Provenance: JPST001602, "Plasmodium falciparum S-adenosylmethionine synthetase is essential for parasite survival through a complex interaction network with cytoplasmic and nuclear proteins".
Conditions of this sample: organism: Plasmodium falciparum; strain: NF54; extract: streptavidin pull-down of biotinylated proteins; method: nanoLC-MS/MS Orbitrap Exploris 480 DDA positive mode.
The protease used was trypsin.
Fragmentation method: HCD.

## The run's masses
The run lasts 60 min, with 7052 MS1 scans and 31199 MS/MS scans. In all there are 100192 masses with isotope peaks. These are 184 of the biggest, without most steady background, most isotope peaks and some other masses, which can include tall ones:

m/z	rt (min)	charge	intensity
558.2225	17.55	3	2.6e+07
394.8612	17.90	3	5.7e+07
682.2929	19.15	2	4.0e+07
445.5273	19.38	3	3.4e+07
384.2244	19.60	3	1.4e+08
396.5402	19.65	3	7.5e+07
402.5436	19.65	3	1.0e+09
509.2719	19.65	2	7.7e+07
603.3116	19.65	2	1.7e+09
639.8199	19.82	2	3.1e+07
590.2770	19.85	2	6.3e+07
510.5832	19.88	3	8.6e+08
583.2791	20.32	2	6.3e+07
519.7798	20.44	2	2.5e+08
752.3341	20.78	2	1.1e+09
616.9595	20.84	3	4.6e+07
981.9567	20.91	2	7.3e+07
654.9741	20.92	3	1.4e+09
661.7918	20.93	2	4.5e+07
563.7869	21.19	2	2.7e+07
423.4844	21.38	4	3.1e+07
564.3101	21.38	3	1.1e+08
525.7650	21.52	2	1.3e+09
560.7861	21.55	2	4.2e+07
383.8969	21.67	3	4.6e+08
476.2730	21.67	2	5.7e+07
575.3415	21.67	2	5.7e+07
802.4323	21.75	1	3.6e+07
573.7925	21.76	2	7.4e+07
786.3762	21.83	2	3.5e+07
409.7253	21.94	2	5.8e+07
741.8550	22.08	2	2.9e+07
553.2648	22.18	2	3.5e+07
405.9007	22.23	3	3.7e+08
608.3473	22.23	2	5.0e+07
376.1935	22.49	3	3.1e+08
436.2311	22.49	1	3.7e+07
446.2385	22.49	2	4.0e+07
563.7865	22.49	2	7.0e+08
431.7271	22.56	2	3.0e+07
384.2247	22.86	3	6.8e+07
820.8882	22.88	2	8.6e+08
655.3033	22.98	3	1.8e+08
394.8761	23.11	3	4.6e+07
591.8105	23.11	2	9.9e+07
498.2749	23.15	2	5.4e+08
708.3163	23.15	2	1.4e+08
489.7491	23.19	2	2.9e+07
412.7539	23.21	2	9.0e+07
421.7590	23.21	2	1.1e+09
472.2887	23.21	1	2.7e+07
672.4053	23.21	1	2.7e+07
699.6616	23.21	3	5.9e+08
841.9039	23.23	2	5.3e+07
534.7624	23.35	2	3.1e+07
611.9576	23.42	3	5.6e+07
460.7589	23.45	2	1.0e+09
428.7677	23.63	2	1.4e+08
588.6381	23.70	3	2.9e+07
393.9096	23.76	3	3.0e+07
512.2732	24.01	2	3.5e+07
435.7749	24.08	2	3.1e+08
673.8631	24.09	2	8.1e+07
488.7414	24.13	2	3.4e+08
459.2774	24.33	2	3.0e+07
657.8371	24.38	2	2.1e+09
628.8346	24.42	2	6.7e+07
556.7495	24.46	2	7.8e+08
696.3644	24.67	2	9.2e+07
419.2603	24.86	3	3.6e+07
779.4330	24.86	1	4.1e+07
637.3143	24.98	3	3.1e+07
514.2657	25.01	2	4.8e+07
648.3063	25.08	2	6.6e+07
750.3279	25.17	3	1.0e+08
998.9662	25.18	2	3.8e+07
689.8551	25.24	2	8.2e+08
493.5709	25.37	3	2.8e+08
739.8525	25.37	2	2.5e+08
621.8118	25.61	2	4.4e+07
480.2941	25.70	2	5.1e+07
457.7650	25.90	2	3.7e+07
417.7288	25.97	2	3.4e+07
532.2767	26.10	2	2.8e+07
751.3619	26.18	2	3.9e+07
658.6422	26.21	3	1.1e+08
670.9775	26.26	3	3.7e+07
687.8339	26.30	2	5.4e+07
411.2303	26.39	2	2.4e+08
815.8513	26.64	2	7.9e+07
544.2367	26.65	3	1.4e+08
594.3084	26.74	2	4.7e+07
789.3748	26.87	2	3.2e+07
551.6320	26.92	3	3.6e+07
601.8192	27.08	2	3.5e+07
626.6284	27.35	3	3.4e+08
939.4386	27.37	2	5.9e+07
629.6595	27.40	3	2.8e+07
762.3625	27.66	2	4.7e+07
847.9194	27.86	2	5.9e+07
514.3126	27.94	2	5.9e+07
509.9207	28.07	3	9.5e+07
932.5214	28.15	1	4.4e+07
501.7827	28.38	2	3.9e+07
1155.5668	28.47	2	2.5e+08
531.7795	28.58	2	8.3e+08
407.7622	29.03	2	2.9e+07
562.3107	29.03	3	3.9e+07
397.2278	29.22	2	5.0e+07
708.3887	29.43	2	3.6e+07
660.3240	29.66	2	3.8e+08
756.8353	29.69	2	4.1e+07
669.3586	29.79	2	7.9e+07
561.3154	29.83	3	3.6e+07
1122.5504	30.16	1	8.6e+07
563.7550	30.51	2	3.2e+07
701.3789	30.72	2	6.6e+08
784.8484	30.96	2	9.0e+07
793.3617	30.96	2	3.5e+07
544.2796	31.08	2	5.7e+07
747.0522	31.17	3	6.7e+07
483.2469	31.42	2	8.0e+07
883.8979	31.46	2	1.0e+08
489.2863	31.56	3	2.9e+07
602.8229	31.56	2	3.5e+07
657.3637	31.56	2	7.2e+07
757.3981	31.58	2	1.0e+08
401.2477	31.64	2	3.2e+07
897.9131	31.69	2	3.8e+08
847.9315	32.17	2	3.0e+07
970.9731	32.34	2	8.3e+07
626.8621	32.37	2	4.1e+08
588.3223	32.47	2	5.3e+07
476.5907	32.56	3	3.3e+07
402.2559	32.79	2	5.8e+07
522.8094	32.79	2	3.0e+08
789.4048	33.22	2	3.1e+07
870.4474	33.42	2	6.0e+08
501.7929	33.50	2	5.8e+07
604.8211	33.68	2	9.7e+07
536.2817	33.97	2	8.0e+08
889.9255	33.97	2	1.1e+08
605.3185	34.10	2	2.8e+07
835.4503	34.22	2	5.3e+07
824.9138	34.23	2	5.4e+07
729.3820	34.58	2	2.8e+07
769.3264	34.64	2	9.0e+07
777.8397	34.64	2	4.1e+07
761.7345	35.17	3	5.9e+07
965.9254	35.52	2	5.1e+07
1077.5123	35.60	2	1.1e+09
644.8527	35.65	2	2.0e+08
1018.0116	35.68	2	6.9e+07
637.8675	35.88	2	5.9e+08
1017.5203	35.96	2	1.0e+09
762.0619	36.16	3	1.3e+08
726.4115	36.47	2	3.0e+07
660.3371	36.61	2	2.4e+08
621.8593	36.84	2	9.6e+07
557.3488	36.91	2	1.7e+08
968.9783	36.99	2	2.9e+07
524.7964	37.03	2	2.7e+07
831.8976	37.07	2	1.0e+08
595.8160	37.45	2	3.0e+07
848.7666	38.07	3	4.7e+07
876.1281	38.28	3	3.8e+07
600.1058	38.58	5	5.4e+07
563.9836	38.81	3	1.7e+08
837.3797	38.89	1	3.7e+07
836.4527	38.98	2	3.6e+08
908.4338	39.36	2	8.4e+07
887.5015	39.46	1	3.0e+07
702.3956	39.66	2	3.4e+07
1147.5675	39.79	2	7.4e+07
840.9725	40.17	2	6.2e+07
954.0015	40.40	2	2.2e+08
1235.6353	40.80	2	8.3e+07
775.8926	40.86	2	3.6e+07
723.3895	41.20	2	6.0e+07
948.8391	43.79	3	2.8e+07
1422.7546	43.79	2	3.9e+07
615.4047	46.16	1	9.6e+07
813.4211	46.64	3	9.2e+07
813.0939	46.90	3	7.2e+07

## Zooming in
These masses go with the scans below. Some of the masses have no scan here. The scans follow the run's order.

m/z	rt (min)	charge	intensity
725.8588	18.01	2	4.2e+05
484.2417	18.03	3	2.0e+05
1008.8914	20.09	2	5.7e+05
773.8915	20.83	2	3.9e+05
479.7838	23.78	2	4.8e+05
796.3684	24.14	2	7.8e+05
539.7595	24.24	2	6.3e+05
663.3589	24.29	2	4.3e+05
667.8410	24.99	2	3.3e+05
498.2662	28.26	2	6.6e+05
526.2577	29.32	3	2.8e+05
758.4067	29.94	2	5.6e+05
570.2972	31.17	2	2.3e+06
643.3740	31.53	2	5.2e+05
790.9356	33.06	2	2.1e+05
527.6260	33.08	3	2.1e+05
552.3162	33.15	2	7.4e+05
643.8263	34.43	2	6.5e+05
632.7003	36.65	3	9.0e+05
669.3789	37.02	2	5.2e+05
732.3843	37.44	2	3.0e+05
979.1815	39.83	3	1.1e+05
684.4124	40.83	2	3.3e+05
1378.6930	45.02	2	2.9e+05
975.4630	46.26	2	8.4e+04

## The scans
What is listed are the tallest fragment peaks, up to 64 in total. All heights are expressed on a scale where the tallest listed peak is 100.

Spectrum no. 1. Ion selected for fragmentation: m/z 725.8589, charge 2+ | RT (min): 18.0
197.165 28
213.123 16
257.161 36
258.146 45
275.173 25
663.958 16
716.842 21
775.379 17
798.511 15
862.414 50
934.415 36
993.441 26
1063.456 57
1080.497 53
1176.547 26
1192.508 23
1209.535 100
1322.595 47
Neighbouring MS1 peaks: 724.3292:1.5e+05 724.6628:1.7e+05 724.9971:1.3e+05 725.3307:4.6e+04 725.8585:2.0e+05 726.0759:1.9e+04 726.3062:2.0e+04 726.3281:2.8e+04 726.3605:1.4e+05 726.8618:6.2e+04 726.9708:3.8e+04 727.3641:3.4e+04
Interpreted peaks:
* 1209.535 = y10
* 1063.456 = b9
* 1080.497 = y9
* 862.414 = y7
* 1322.595 = y11
* 258.146 = y2-NH3
* 257.161 = y2-H2O
* 934.415 = b8
* 1176.547 = b10
* 993.441 = y8
* 275.173 = y2
* 1192.508 = y10-NH3
* 716.842 = parent-H2O++
* 775.379 = y6
Putative IDs:
1. KIESMSEEEIQK (prob. 99%)

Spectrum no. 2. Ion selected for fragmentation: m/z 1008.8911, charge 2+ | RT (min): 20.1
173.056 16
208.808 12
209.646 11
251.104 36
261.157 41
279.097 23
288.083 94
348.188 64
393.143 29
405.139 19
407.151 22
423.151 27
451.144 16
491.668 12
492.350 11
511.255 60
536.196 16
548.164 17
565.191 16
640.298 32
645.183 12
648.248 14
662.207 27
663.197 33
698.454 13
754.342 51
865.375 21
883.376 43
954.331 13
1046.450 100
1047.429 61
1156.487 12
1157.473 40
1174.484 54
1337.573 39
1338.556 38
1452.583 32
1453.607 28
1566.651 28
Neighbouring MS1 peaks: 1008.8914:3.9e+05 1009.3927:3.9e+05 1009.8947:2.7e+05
Interpreted peaks:
* 1046.450 = y8
* 288.083 = b3
* 348.188 = y3
* 511.255 = y4
* 1174.484 = y9
* 754.342 = y6
* 883.376 = y7
* 261.157 = y2
* 1157.473 = y9-NH3
* 1337.573 = y10
* 251.104 = internal-YS
* 663.197 = b6-NH3
* 640.298 = y5
* 1452.583 = y11
* 393.143 = internal-DYN
* 1566.651 = y12
* 423.151 = a4
* 662.207 = b6-H2O
* 279.097 = internal-DY
* 865.375 = y7-H2O
* 548.164 = b5-NH3
* 451.144 = b4
* 565.191 = b5
* 173.056 = b2
* 1156.487 = y9-H2O
Putative IDs:
1. GDDYNDYQYENEYSNK (prob. 99%)

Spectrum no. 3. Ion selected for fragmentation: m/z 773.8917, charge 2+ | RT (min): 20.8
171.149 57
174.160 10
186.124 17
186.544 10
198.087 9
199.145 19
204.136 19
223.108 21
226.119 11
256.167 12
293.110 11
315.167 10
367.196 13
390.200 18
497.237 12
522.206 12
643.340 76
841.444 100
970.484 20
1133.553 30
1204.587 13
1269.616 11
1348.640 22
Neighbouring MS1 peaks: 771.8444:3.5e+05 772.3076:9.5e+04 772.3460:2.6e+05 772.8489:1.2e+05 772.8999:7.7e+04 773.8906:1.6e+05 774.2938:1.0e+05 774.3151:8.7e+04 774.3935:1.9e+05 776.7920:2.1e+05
Interpreted peaks:
* 841.444 = y8
* 643.340 = y6
* 171.149 = a2
* 1133.553 = y10
* 1348.640 = y13
* 970.484 = y9
* 199.145 = b2
* 390.200 = y3
* 1204.587 = y11
* 256.167 = b3
* 497.237 = internal-PGVNE
* 315.167 = internal-VGSA
Putative IDs:
1. VVGSAYEPTPGVNEK (prob. 99%)

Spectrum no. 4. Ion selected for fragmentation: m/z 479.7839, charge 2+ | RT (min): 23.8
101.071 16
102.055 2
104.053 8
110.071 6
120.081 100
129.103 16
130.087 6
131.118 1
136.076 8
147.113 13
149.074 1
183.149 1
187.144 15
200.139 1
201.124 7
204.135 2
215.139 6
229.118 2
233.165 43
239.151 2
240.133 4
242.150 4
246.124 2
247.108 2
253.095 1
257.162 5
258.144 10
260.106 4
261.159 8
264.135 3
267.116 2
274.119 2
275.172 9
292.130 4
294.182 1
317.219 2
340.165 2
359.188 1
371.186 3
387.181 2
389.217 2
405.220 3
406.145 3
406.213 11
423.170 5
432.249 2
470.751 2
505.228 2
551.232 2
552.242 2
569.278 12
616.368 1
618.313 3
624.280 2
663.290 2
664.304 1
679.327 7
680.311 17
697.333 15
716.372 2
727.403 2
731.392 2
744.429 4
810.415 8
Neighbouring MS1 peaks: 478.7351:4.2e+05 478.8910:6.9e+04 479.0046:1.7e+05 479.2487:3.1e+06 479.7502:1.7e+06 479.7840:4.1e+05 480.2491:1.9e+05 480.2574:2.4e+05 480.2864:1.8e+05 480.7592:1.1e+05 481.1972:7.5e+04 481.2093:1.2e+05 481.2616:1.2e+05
Interpreted peaks:
* 129.103 = y1-H2O
* 101.071 = immonium Q
* 187.144 = a2
* 147.113 = y1
* 261.159 = y2
* 130.087 = y1-NH3
* 215.139 = b2
* 744.429 = y6
* 727.403 = y6-NH3
* 102.055 = immonium E
* 616.368 = y5
Putative IDs:
1. TIQELINK (prob. 60%)

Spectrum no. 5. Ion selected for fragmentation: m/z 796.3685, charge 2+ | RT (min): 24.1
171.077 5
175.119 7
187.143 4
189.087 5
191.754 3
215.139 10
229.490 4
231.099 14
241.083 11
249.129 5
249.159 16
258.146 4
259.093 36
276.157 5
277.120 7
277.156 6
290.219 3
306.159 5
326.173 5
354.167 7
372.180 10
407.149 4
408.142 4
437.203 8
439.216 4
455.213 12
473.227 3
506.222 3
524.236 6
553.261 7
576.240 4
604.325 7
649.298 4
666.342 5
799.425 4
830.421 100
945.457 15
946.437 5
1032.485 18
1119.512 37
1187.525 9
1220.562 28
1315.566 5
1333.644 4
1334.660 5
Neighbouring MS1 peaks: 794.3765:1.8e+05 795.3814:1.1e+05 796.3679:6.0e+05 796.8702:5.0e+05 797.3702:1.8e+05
Interpreted peaks:
* 830.421 = y7
* 1119.512 = y10
* 259.093 = b2
* 1220.562 = y11
* 1032.485 = y9
* 945.457 = y8
* 231.099 = a2
* 455.213 = b4-H2O
* 241.083 = b2-H2O
* 215.139 = internal-LT
* 372.180 = b3
* 354.167 = b3-H2O
* 175.119 = y1
* 604.325 = y5
* 189.087 = internal-TS
* 171.077 = internal-TS-H2O
* 306.159 = y2
* 187.143 = internal-LT-CO
* 1333.644 = y12
* 473.227 = b4
Putative IDs:
1. EELTSSDPEGQIMR (prob. 99%)

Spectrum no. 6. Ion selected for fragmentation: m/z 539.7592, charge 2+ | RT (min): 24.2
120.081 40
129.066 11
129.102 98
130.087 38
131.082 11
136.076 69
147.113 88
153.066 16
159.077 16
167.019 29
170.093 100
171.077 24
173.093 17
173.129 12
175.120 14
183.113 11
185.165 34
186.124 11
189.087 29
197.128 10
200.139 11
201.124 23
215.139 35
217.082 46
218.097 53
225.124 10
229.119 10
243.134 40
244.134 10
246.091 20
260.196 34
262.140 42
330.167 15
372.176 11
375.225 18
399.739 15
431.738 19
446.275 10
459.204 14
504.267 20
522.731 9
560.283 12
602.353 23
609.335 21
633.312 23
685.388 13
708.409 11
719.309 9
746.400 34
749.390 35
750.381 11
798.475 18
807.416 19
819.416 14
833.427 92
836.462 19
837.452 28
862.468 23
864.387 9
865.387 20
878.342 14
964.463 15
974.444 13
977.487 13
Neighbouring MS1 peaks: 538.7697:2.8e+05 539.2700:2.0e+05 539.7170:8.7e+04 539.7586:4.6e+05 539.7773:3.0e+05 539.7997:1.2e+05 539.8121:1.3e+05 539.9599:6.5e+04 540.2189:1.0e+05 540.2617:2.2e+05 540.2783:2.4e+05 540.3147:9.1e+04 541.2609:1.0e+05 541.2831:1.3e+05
Interpreted peaks:
* 129.102 = y1-H2O
* 833.427 = y7
* 147.113 = y1
* 218.097 = a2
* 262.140 = y2
* 130.087 = y1-NH3
* 746.400 = y6
* 633.312 = y5
* 246.091 = b2
* 504.267 = y4
* 375.225 = y3
* 330.167 = internal-SLE
* 964.463 = y8
* 372.176 = internal-LEE
Putative IDs:
1. NMSLEEIDK (prob. 99%)
Further peaks fit a co-eluting peptide: LEQVYSIAR [z=2] - y1 175.120, b2 243.134, y4 446.275, y5 609.335, y6 708.409, y7 836.462

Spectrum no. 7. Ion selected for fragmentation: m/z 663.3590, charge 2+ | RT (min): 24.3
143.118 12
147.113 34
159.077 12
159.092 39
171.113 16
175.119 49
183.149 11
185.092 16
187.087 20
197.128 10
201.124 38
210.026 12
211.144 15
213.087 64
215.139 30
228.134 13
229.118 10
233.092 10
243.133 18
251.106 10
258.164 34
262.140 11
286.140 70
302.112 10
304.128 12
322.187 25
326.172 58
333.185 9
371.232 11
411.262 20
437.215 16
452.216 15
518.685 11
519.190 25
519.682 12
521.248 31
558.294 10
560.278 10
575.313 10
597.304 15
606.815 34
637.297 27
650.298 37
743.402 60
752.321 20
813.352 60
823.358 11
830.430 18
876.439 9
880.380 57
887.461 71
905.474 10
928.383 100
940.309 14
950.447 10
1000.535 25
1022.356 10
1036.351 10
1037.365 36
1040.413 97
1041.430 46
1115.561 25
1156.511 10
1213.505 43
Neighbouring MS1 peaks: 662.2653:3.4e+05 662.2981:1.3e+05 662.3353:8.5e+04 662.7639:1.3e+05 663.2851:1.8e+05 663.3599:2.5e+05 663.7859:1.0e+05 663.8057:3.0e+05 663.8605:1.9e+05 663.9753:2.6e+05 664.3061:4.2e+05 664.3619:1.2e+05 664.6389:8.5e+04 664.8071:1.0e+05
Interpreted peaks:
* 887.461 = y9
* 286.140 = internal-DIG
* 743.402 = y7
* 326.172 = b3
* 147.113 = y1
* 606.815 = y12++
* 1000.535 = y10
* 1115.561 = y11
* 830.430 = y8
* 211.144 = b2
* 183.149 = a2
* 575.313 = y5
* 558.294 = y11++
Putative IDs:
1. LPDIGSPATNNVK (prob. 99%)

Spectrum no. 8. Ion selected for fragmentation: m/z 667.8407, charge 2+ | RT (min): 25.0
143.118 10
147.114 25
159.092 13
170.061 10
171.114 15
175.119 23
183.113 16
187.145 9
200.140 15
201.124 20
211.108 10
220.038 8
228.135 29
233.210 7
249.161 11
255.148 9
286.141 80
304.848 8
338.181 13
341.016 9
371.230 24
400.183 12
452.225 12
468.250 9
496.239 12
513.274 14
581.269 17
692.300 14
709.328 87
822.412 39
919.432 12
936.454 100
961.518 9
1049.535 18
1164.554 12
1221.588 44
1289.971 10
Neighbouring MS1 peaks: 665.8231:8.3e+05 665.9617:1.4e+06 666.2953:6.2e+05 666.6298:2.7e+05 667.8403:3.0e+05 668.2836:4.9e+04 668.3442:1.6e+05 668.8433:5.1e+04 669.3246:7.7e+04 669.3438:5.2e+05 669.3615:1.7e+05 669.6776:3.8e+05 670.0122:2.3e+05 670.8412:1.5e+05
Interpreted peaks:
* 936.454 = y7
* 709.328 = y5
* 286.141 = b3
* 1221.588 = y10
* 822.412 = y6
* 228.135 = internal-IN
* 175.119 = y1
* 1049.535 = y8
* 581.269 = y4
* 200.140 = internal-IN-CO
* 171.114 = b2
* 513.274 = b5
* 692.300 = y5-NH3
* 338.181 = y2
* 452.225 = y3
* 496.239 = b5-NH3
* 919.432 = y7-NH3
* 400.183 = internal-GDIN
* 143.118 = a2
Putative IDs:
1. IGDINIQENYR (prob. 99%)

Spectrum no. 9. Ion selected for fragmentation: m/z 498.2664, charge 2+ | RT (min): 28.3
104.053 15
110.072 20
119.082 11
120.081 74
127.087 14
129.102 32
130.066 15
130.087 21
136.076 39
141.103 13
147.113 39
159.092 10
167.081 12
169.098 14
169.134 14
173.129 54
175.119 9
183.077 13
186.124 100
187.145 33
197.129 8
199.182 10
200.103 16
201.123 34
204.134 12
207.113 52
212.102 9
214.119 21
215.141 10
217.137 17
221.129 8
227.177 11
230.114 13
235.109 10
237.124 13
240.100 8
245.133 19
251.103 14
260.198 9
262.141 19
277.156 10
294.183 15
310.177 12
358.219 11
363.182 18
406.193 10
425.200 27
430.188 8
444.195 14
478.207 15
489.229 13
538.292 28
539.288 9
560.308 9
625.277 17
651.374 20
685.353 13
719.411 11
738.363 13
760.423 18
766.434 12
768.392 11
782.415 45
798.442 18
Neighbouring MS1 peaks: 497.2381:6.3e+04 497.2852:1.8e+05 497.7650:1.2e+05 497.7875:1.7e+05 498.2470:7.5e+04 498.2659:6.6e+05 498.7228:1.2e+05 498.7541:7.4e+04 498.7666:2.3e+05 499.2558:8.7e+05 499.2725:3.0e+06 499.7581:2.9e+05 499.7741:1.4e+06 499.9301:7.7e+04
Interpreted peaks:
* 186.124 = a2
* 782.415 = y6
* 147.113 = y1
* 136.076 = immonium Y
* 129.102 = y1-H2O
* 538.292 = y4
* 425.200 = y3
* 214.119 = b2
* 130.087 = y1-NH3
* 651.374 = y5
* 262.141 = y2
* 104.053 = immonium M
* 358.219 = internal-MLL
Putative IDs:
1. NVMLLYDK (prob. 99%)

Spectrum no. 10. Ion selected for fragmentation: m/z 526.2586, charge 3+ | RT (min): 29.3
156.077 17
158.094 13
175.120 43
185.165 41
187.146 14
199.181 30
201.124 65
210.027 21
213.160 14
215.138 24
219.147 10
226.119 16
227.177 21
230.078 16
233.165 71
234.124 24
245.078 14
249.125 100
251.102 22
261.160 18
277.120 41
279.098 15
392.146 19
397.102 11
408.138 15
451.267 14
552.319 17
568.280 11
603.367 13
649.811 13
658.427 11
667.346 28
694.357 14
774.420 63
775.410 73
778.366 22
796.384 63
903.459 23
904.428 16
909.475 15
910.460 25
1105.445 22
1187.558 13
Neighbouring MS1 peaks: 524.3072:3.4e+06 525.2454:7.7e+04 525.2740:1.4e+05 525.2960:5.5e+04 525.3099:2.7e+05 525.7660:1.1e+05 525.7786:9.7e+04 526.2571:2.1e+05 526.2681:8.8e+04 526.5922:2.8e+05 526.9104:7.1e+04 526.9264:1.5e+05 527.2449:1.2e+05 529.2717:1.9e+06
Interpreted peaks:
* 233.165 = a2
* 796.384 = y6
* 667.346 = y5
* 778.366 = y6-H2O
* 392.146 = internal-FED
* 261.160 = b2
* 552.319 = y4
* 408.138 = internal-EDY
* 909.475 = y7
* 1187.558 = y9
* 649.811 = y10-H2O++
Putative IDs:
1. LFEDYLEDYNKK (prob. 99%)

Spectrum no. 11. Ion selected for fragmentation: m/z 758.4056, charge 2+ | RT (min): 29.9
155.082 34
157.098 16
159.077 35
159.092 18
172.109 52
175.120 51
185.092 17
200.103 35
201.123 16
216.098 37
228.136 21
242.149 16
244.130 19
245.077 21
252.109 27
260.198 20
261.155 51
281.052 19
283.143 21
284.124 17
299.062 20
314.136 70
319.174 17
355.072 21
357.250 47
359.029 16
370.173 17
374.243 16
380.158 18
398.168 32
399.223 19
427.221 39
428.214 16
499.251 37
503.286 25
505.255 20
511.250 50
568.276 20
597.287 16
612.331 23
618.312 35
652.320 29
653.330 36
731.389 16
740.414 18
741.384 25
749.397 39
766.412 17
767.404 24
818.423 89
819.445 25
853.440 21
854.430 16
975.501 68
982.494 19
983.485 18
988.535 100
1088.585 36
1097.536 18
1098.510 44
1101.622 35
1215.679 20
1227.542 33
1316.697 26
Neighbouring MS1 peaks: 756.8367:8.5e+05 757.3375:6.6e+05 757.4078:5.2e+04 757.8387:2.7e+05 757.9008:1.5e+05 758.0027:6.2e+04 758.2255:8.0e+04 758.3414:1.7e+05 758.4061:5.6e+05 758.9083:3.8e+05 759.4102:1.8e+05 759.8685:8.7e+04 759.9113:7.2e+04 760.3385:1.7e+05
Interpreted peaks:
* 988.535 = y9
* 818.423 = y7
* 172.109 = a2
* 261.155 = y2
* 511.250 = b5-NH3
* 749.397 = parent-H2O++
* 200.103 = b2
* 1101.622 = y10
* 618.312 = y5
* 398.168 = b4-NH3
* 1316.697 = y12
* 503.286 = y4
* 767.404 = b8-H2O
* 283.143 = b3-H2O
* 568.276 = b6-NH3
* 1215.679 = y11
* 244.130 = y2-NH3
* 284.124 = b3-NH3
* 374.243 = y3
* 731.389 = y6
Putative IDs:
1. QATNLGISIDEINK (prob. 99%)

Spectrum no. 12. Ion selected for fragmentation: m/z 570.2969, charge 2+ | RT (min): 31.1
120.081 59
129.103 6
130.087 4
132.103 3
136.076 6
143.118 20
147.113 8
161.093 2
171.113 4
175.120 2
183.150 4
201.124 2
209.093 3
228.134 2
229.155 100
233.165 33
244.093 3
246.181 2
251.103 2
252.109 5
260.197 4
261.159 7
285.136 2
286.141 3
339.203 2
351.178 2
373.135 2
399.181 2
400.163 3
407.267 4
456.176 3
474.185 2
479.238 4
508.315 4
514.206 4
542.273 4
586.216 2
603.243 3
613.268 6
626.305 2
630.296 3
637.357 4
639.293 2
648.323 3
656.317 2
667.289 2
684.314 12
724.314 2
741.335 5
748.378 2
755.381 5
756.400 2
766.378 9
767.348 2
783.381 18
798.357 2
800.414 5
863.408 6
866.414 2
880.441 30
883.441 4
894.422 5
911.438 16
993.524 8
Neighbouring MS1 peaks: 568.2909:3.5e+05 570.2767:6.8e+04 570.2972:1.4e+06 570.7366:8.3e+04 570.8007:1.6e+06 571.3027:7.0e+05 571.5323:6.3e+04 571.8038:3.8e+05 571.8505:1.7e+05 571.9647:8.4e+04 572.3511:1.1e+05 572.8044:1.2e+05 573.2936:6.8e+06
Interpreted peaks:
* 229.155 = y2
* 120.081 = immonium F
* 143.118 = a2
* 783.381 = b7
* 911.438 = b8
* 684.314 = b6
* 894.422 = b8-NH3
* 252.109 = internal-HN
* 755.381 = a7
* 479.238 = internal-HNVQ
* 514.206 = internal-DFHN
* 171.113 = b2
* 883.441 = a8
* 400.163 = internal-DFH
* 286.141 = b3
* 132.103 = y1
* 228.134 = internal-VQ
* 399.181 = internal-FHN
* 351.178 = internal-HNV
* 339.203 = y3-H2O
* 656.317 = a6
* 667.289 = b6-NH3
* 285.136 = internal-FH
Putative IDs:
1. GIDFHNVQPL (prob. 99%)

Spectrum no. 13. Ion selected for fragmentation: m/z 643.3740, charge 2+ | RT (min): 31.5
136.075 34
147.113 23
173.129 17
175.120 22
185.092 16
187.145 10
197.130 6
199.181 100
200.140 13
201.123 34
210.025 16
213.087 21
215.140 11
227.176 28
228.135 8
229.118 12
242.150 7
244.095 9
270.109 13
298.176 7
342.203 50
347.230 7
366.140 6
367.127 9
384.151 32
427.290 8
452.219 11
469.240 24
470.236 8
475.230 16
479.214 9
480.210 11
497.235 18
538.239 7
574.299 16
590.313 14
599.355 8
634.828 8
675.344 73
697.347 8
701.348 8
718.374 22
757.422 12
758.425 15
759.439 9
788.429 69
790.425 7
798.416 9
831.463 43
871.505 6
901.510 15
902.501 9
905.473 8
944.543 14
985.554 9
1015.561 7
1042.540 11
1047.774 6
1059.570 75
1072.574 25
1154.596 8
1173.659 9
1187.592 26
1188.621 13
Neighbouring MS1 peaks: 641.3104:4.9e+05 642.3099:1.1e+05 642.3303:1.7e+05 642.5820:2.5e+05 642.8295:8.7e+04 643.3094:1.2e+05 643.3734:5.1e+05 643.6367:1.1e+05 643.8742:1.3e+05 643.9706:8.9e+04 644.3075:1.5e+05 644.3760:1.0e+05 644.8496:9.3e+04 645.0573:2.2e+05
Interpreted peaks:
* 199.181 = a2
* 1059.570 = y9
* 342.203 = b3
* 831.463 = y7
* 227.176 = b2
* 147.113 = y1
* 718.374 = y6
* 590.313 = y5
* 944.543 = y8
* 1042.540 = y9-NH3
* 701.348 = y6-NH3
* 347.230 = y3
Putative IDs:
1. LIDIIQNESLK (prob. 99%)

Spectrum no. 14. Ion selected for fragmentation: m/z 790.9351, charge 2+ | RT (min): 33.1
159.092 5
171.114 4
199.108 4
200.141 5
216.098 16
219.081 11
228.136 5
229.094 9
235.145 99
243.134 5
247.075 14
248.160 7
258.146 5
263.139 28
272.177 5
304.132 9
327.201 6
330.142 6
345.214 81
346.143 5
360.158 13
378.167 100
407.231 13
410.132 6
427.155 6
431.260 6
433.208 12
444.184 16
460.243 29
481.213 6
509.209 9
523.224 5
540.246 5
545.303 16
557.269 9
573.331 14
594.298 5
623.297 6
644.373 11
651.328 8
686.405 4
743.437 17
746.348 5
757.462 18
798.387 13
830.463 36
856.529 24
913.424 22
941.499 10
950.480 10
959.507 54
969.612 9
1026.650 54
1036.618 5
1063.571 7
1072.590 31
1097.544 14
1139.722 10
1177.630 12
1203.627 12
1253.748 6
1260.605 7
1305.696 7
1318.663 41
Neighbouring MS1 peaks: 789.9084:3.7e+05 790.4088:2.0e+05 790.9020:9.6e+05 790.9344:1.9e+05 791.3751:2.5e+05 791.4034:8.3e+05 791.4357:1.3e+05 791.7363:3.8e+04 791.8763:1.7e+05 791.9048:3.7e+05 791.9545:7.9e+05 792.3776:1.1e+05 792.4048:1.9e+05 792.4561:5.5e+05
Interpreted peaks:
* 407.231 = y3
* 950.480 = y8
* 1305.696 = y11
* 1063.571 = y9
* 623.297 = y5
Putative IDs:
1. KFEIILVDSEPYK (prob. 90%)
Further peaks fit a co-eluting peptide: GTYYAIDFGGTNFR [z=2] - y5 594.298, y7 798.387, y8 913.424, y10 1097.544, y11 1260.605

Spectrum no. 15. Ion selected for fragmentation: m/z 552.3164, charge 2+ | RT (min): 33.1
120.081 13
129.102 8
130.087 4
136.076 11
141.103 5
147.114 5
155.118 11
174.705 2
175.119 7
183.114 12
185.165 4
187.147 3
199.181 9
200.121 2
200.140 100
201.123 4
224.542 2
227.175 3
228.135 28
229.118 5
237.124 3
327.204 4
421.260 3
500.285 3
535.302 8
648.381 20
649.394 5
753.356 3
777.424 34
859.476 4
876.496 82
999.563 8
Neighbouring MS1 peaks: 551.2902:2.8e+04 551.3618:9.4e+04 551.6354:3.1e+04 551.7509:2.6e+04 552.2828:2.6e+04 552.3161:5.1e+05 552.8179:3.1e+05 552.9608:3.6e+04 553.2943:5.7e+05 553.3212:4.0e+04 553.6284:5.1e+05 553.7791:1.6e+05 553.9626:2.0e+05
Interpreted peaks:
* 200.140 = a2
* 876.496 = y7
* 777.424 = y6
* 228.135 = b2
* 648.381 = y5
* 120.081 = immonium F
* 535.302 = y4
* 175.119 = y1
* 229.118 = internal-VE
* 327.204 = b3
* 201.123 = internal-VE-CO
* 859.476 = y7-NH3
* 421.260 = y3
Putative IDs:
1. NIVELNFVR (prob. 99%)

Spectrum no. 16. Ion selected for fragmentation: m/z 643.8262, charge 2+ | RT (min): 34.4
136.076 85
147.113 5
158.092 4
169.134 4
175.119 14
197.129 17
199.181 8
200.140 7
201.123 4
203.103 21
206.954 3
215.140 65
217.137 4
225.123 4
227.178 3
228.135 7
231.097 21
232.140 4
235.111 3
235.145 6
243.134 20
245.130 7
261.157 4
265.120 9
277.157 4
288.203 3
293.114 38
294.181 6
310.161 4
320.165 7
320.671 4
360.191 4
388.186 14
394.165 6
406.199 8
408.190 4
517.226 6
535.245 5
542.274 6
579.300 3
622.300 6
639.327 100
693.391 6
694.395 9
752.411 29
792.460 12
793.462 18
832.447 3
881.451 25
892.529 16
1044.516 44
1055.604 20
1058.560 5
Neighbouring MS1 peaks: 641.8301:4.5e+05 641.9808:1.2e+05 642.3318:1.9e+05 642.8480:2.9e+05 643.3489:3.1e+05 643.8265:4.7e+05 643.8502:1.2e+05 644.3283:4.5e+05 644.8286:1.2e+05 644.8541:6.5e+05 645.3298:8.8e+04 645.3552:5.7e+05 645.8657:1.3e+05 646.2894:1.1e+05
Interpreted peaks:
* 639.327 = y5
* 136.076 = immonium Y
* 215.140 = a2
* 1044.516 = y8
* 293.114 = internal-YE
* 752.411 = y6
* 881.451 = y7
* 243.134 = b2
* 388.186 = b3-H2O
* 175.119 = y1
* 265.120 = internal-YE-CO
* 406.199 = b3
* 320.165 = y5++
* 245.130 = internal-PF
* 517.226 = b4-H2O
* 622.300 = y5-NH3
* 542.274 = y4
* 535.245 = b4
* 225.123 = b2-H2O
* 232.140 = y2
* 277.157 = internal-IY
* 408.190 = internal-PFY
* 158.092 = y1-NH3
* 579.300 = y9++
Putative IDs:
1. EIYELPFYGR (prob. 99%)

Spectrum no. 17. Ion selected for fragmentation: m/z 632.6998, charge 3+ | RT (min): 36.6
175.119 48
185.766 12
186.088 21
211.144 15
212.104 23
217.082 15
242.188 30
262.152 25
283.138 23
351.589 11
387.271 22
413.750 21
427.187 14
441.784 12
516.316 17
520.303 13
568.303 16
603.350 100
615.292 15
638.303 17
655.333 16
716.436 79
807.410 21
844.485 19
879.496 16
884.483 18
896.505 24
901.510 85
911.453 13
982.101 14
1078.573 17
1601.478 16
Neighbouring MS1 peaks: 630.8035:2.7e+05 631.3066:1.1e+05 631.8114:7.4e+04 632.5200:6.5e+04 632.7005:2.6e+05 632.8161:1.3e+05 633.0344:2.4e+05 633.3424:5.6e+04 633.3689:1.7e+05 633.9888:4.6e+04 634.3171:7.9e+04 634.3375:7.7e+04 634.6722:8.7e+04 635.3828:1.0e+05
Interpreted peaks:
* 603.350 = y5
* 901.510 = y8
* 716.436 = y6
* 175.119 = y1
* 242.188 = b2
* 896.505 = b8
* 387.271 = y3
* 413.750 = y7-H2O++
* 186.088 = internal-GQ
* 844.485 = y7
* 884.483 = y8-NH3
* 516.316 = y4
* 655.333 = internal-PLVEES
* 879.496 = b8-NH3
* 211.144 = internal-PL
* 217.082 = internal-ES
Putative IDs:
1. LKPLVEESVGQLSEVLR (prob. 99%)

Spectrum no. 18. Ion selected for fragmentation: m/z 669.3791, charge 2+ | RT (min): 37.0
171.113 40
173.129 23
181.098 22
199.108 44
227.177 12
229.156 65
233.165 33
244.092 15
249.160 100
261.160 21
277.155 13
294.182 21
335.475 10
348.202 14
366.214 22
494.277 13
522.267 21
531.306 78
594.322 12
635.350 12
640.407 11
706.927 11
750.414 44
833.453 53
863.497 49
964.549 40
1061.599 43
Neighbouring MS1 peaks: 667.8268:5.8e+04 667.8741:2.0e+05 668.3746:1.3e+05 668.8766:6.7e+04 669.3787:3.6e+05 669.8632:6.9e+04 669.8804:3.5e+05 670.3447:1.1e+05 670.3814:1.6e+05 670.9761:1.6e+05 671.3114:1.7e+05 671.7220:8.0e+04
Interpreted peaks:
* 249.160 = a2
* 531.306 = y10++
* 229.156 = y2
* 863.497 = y8
* 750.414 = y7
* 199.108 = internal-PT
* 1061.599 = y10
* 171.113 = internal-LG
* 964.549 = y9
* 181.098 = internal-PT-H2O
* 366.214 = y3
* 348.202 = y3-H2O
* 277.155 = b2
* 594.322 = y5
Putative IDs:
1. YIPTLGVEVHPL (prob. 99%)

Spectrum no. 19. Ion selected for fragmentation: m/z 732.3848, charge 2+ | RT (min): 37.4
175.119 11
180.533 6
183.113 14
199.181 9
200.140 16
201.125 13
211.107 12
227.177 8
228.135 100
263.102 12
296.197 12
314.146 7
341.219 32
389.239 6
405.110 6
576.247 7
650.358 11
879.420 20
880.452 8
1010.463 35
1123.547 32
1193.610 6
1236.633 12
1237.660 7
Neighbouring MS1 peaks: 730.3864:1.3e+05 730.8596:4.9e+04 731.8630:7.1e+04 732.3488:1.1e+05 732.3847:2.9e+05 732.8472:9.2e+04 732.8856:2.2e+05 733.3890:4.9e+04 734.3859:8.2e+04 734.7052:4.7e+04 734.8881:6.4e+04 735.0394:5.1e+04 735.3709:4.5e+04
Interpreted peaks:
* 228.135 = b2
* 1010.463 = y8
* 1123.547 = y9
* 341.219 = b3
* 879.420 = y7
* 200.140 = a2
* 263.102 = internal-DF
* 211.107 = b2-NH3
* 1236.633 = y10
* 650.358 = y5
* 199.181 = internal-IL-CO
* 227.177 = internal-IL
* 389.239 = y3
Putative IDs:
1. LNILMNDFNELK (prob. 99%)

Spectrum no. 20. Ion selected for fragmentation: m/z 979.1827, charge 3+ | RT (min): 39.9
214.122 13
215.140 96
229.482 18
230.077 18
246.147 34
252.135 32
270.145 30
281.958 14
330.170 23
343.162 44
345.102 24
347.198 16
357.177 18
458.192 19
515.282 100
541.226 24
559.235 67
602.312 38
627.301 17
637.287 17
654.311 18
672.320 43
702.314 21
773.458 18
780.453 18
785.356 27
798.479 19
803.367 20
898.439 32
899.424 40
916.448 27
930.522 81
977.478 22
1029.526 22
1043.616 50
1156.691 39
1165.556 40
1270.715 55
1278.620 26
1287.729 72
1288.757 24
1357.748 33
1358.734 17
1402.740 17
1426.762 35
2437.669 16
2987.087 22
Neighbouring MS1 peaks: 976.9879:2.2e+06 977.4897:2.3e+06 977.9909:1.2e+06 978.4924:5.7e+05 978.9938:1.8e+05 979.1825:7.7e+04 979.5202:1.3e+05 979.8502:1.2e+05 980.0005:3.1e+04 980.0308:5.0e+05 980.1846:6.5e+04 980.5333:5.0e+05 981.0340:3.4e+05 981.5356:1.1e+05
Interpreted peaks: no assignments
Putative IDs: no reliable match

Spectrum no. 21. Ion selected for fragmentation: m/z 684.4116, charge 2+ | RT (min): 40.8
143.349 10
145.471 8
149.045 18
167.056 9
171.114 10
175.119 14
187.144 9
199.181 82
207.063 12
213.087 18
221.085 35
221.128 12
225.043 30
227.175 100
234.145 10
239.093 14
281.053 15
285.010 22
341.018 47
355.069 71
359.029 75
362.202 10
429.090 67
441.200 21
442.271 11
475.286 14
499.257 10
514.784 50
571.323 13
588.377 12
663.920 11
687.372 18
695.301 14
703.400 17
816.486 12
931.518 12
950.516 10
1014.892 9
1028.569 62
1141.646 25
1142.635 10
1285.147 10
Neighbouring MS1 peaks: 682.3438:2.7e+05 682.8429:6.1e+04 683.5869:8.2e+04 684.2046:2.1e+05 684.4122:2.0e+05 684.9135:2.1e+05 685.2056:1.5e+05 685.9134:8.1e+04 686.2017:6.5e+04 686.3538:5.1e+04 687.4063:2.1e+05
Interpreted peaks:
* 227.175 = b2
* 199.181 = a2
* 1028.569 = y9
* 514.784 = y9++
* 1141.646 = y10
* 441.200 = internal-PDID
* 213.087 = internal-PD
* 703.400 = y6
* 475.286 = y4
* 571.323 = y10++
* 816.486 = y7
* 931.518 = y8
* 588.377 = y5
* 362.202 = y3
* 234.145 = y2
Putative IDs:
1. IILPDIDILQSK (prob. 99%)

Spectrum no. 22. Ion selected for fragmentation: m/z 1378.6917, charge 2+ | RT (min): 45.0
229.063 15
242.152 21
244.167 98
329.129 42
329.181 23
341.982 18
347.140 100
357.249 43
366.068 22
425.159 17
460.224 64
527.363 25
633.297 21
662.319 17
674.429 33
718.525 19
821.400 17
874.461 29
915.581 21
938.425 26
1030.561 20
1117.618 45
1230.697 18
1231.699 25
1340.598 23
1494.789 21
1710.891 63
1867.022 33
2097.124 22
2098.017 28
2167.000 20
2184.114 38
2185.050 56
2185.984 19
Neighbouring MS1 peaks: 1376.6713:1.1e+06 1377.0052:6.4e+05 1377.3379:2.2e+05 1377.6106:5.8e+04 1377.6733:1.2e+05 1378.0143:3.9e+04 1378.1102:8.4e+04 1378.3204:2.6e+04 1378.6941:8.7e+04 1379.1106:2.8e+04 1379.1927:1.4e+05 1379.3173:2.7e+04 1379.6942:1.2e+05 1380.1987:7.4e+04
Interpreted peaks:
* 347.140 = b3
* 244.167 = y2
* 460.224 = b4
* 1710.891 = y16
* 1117.618 = y11
* 357.249 = y3
* 329.129 = b3-H2O
* 2184.114 = y21
* 1867.022 = y18
* 674.429 = y6
* 1231.699 = y12 M+1
* 527.363 = y5
* 329.181 = internal-SQL
* 242.152 = internal-QL
* 915.581 = y9
* 1230.697 = y12
Putative IDs:
1. MSQLLSDDGVDTTYISDAAVFAVIPK (prob. 90%)

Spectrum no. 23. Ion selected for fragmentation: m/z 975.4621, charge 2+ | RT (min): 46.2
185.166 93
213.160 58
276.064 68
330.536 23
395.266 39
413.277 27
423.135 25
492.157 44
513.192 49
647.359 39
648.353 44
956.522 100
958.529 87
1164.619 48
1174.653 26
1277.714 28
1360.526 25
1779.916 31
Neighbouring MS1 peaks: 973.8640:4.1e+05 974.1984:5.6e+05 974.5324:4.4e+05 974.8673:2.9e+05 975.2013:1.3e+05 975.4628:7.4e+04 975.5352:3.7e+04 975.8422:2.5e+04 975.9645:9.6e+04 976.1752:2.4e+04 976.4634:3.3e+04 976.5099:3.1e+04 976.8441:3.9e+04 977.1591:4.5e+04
Interpreted peaks:
* 276.064 = b2
* 1164.619 = y9
* 492.157 = b4-H2O
* 1277.714 = y10
* 423.135 = b3
Putative IDs:
1. C(cam)DFSYIC(cam)EIQNLFIK (prob. 90%)

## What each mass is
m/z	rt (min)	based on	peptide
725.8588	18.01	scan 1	KIESMSEEEIQK
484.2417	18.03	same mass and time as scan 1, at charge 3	KIESMSEEEIQK
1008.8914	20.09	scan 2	GDDYNDYQYENEYSNK
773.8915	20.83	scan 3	VVGSAYEPTPGVNEK
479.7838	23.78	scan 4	TIQELINK (uncertain)
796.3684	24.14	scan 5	EELTSSDPEGQIMR
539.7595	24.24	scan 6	NMSLEEIDK
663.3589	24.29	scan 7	LPDIGSPATNNVK
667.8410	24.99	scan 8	IGDINIQENYR
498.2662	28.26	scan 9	NVMLLYDK
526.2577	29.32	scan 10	LFEDYLEDYNKK
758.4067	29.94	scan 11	QATNLGISIDEINK
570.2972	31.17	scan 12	GIDFHNVQPL
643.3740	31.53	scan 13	LIDIIQNESLK
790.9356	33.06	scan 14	KFEIILVDSEPYK
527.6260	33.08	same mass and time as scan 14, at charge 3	KFEIILVDSEPYK
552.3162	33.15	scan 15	NIVELNFVR
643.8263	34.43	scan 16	EIYELPFYGR
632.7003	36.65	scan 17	LKPLVEESVGQLSEVLR
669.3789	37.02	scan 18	YIPTLGVEVHPL
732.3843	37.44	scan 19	LNILMNDFNELK
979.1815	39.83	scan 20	no label
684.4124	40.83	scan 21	IILPDIDILQSK
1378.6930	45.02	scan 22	MSQLLSDDGVDTTYISDAAVFAVIPK
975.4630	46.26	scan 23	C(cam)DFSYIC(cam)EIQNLFIK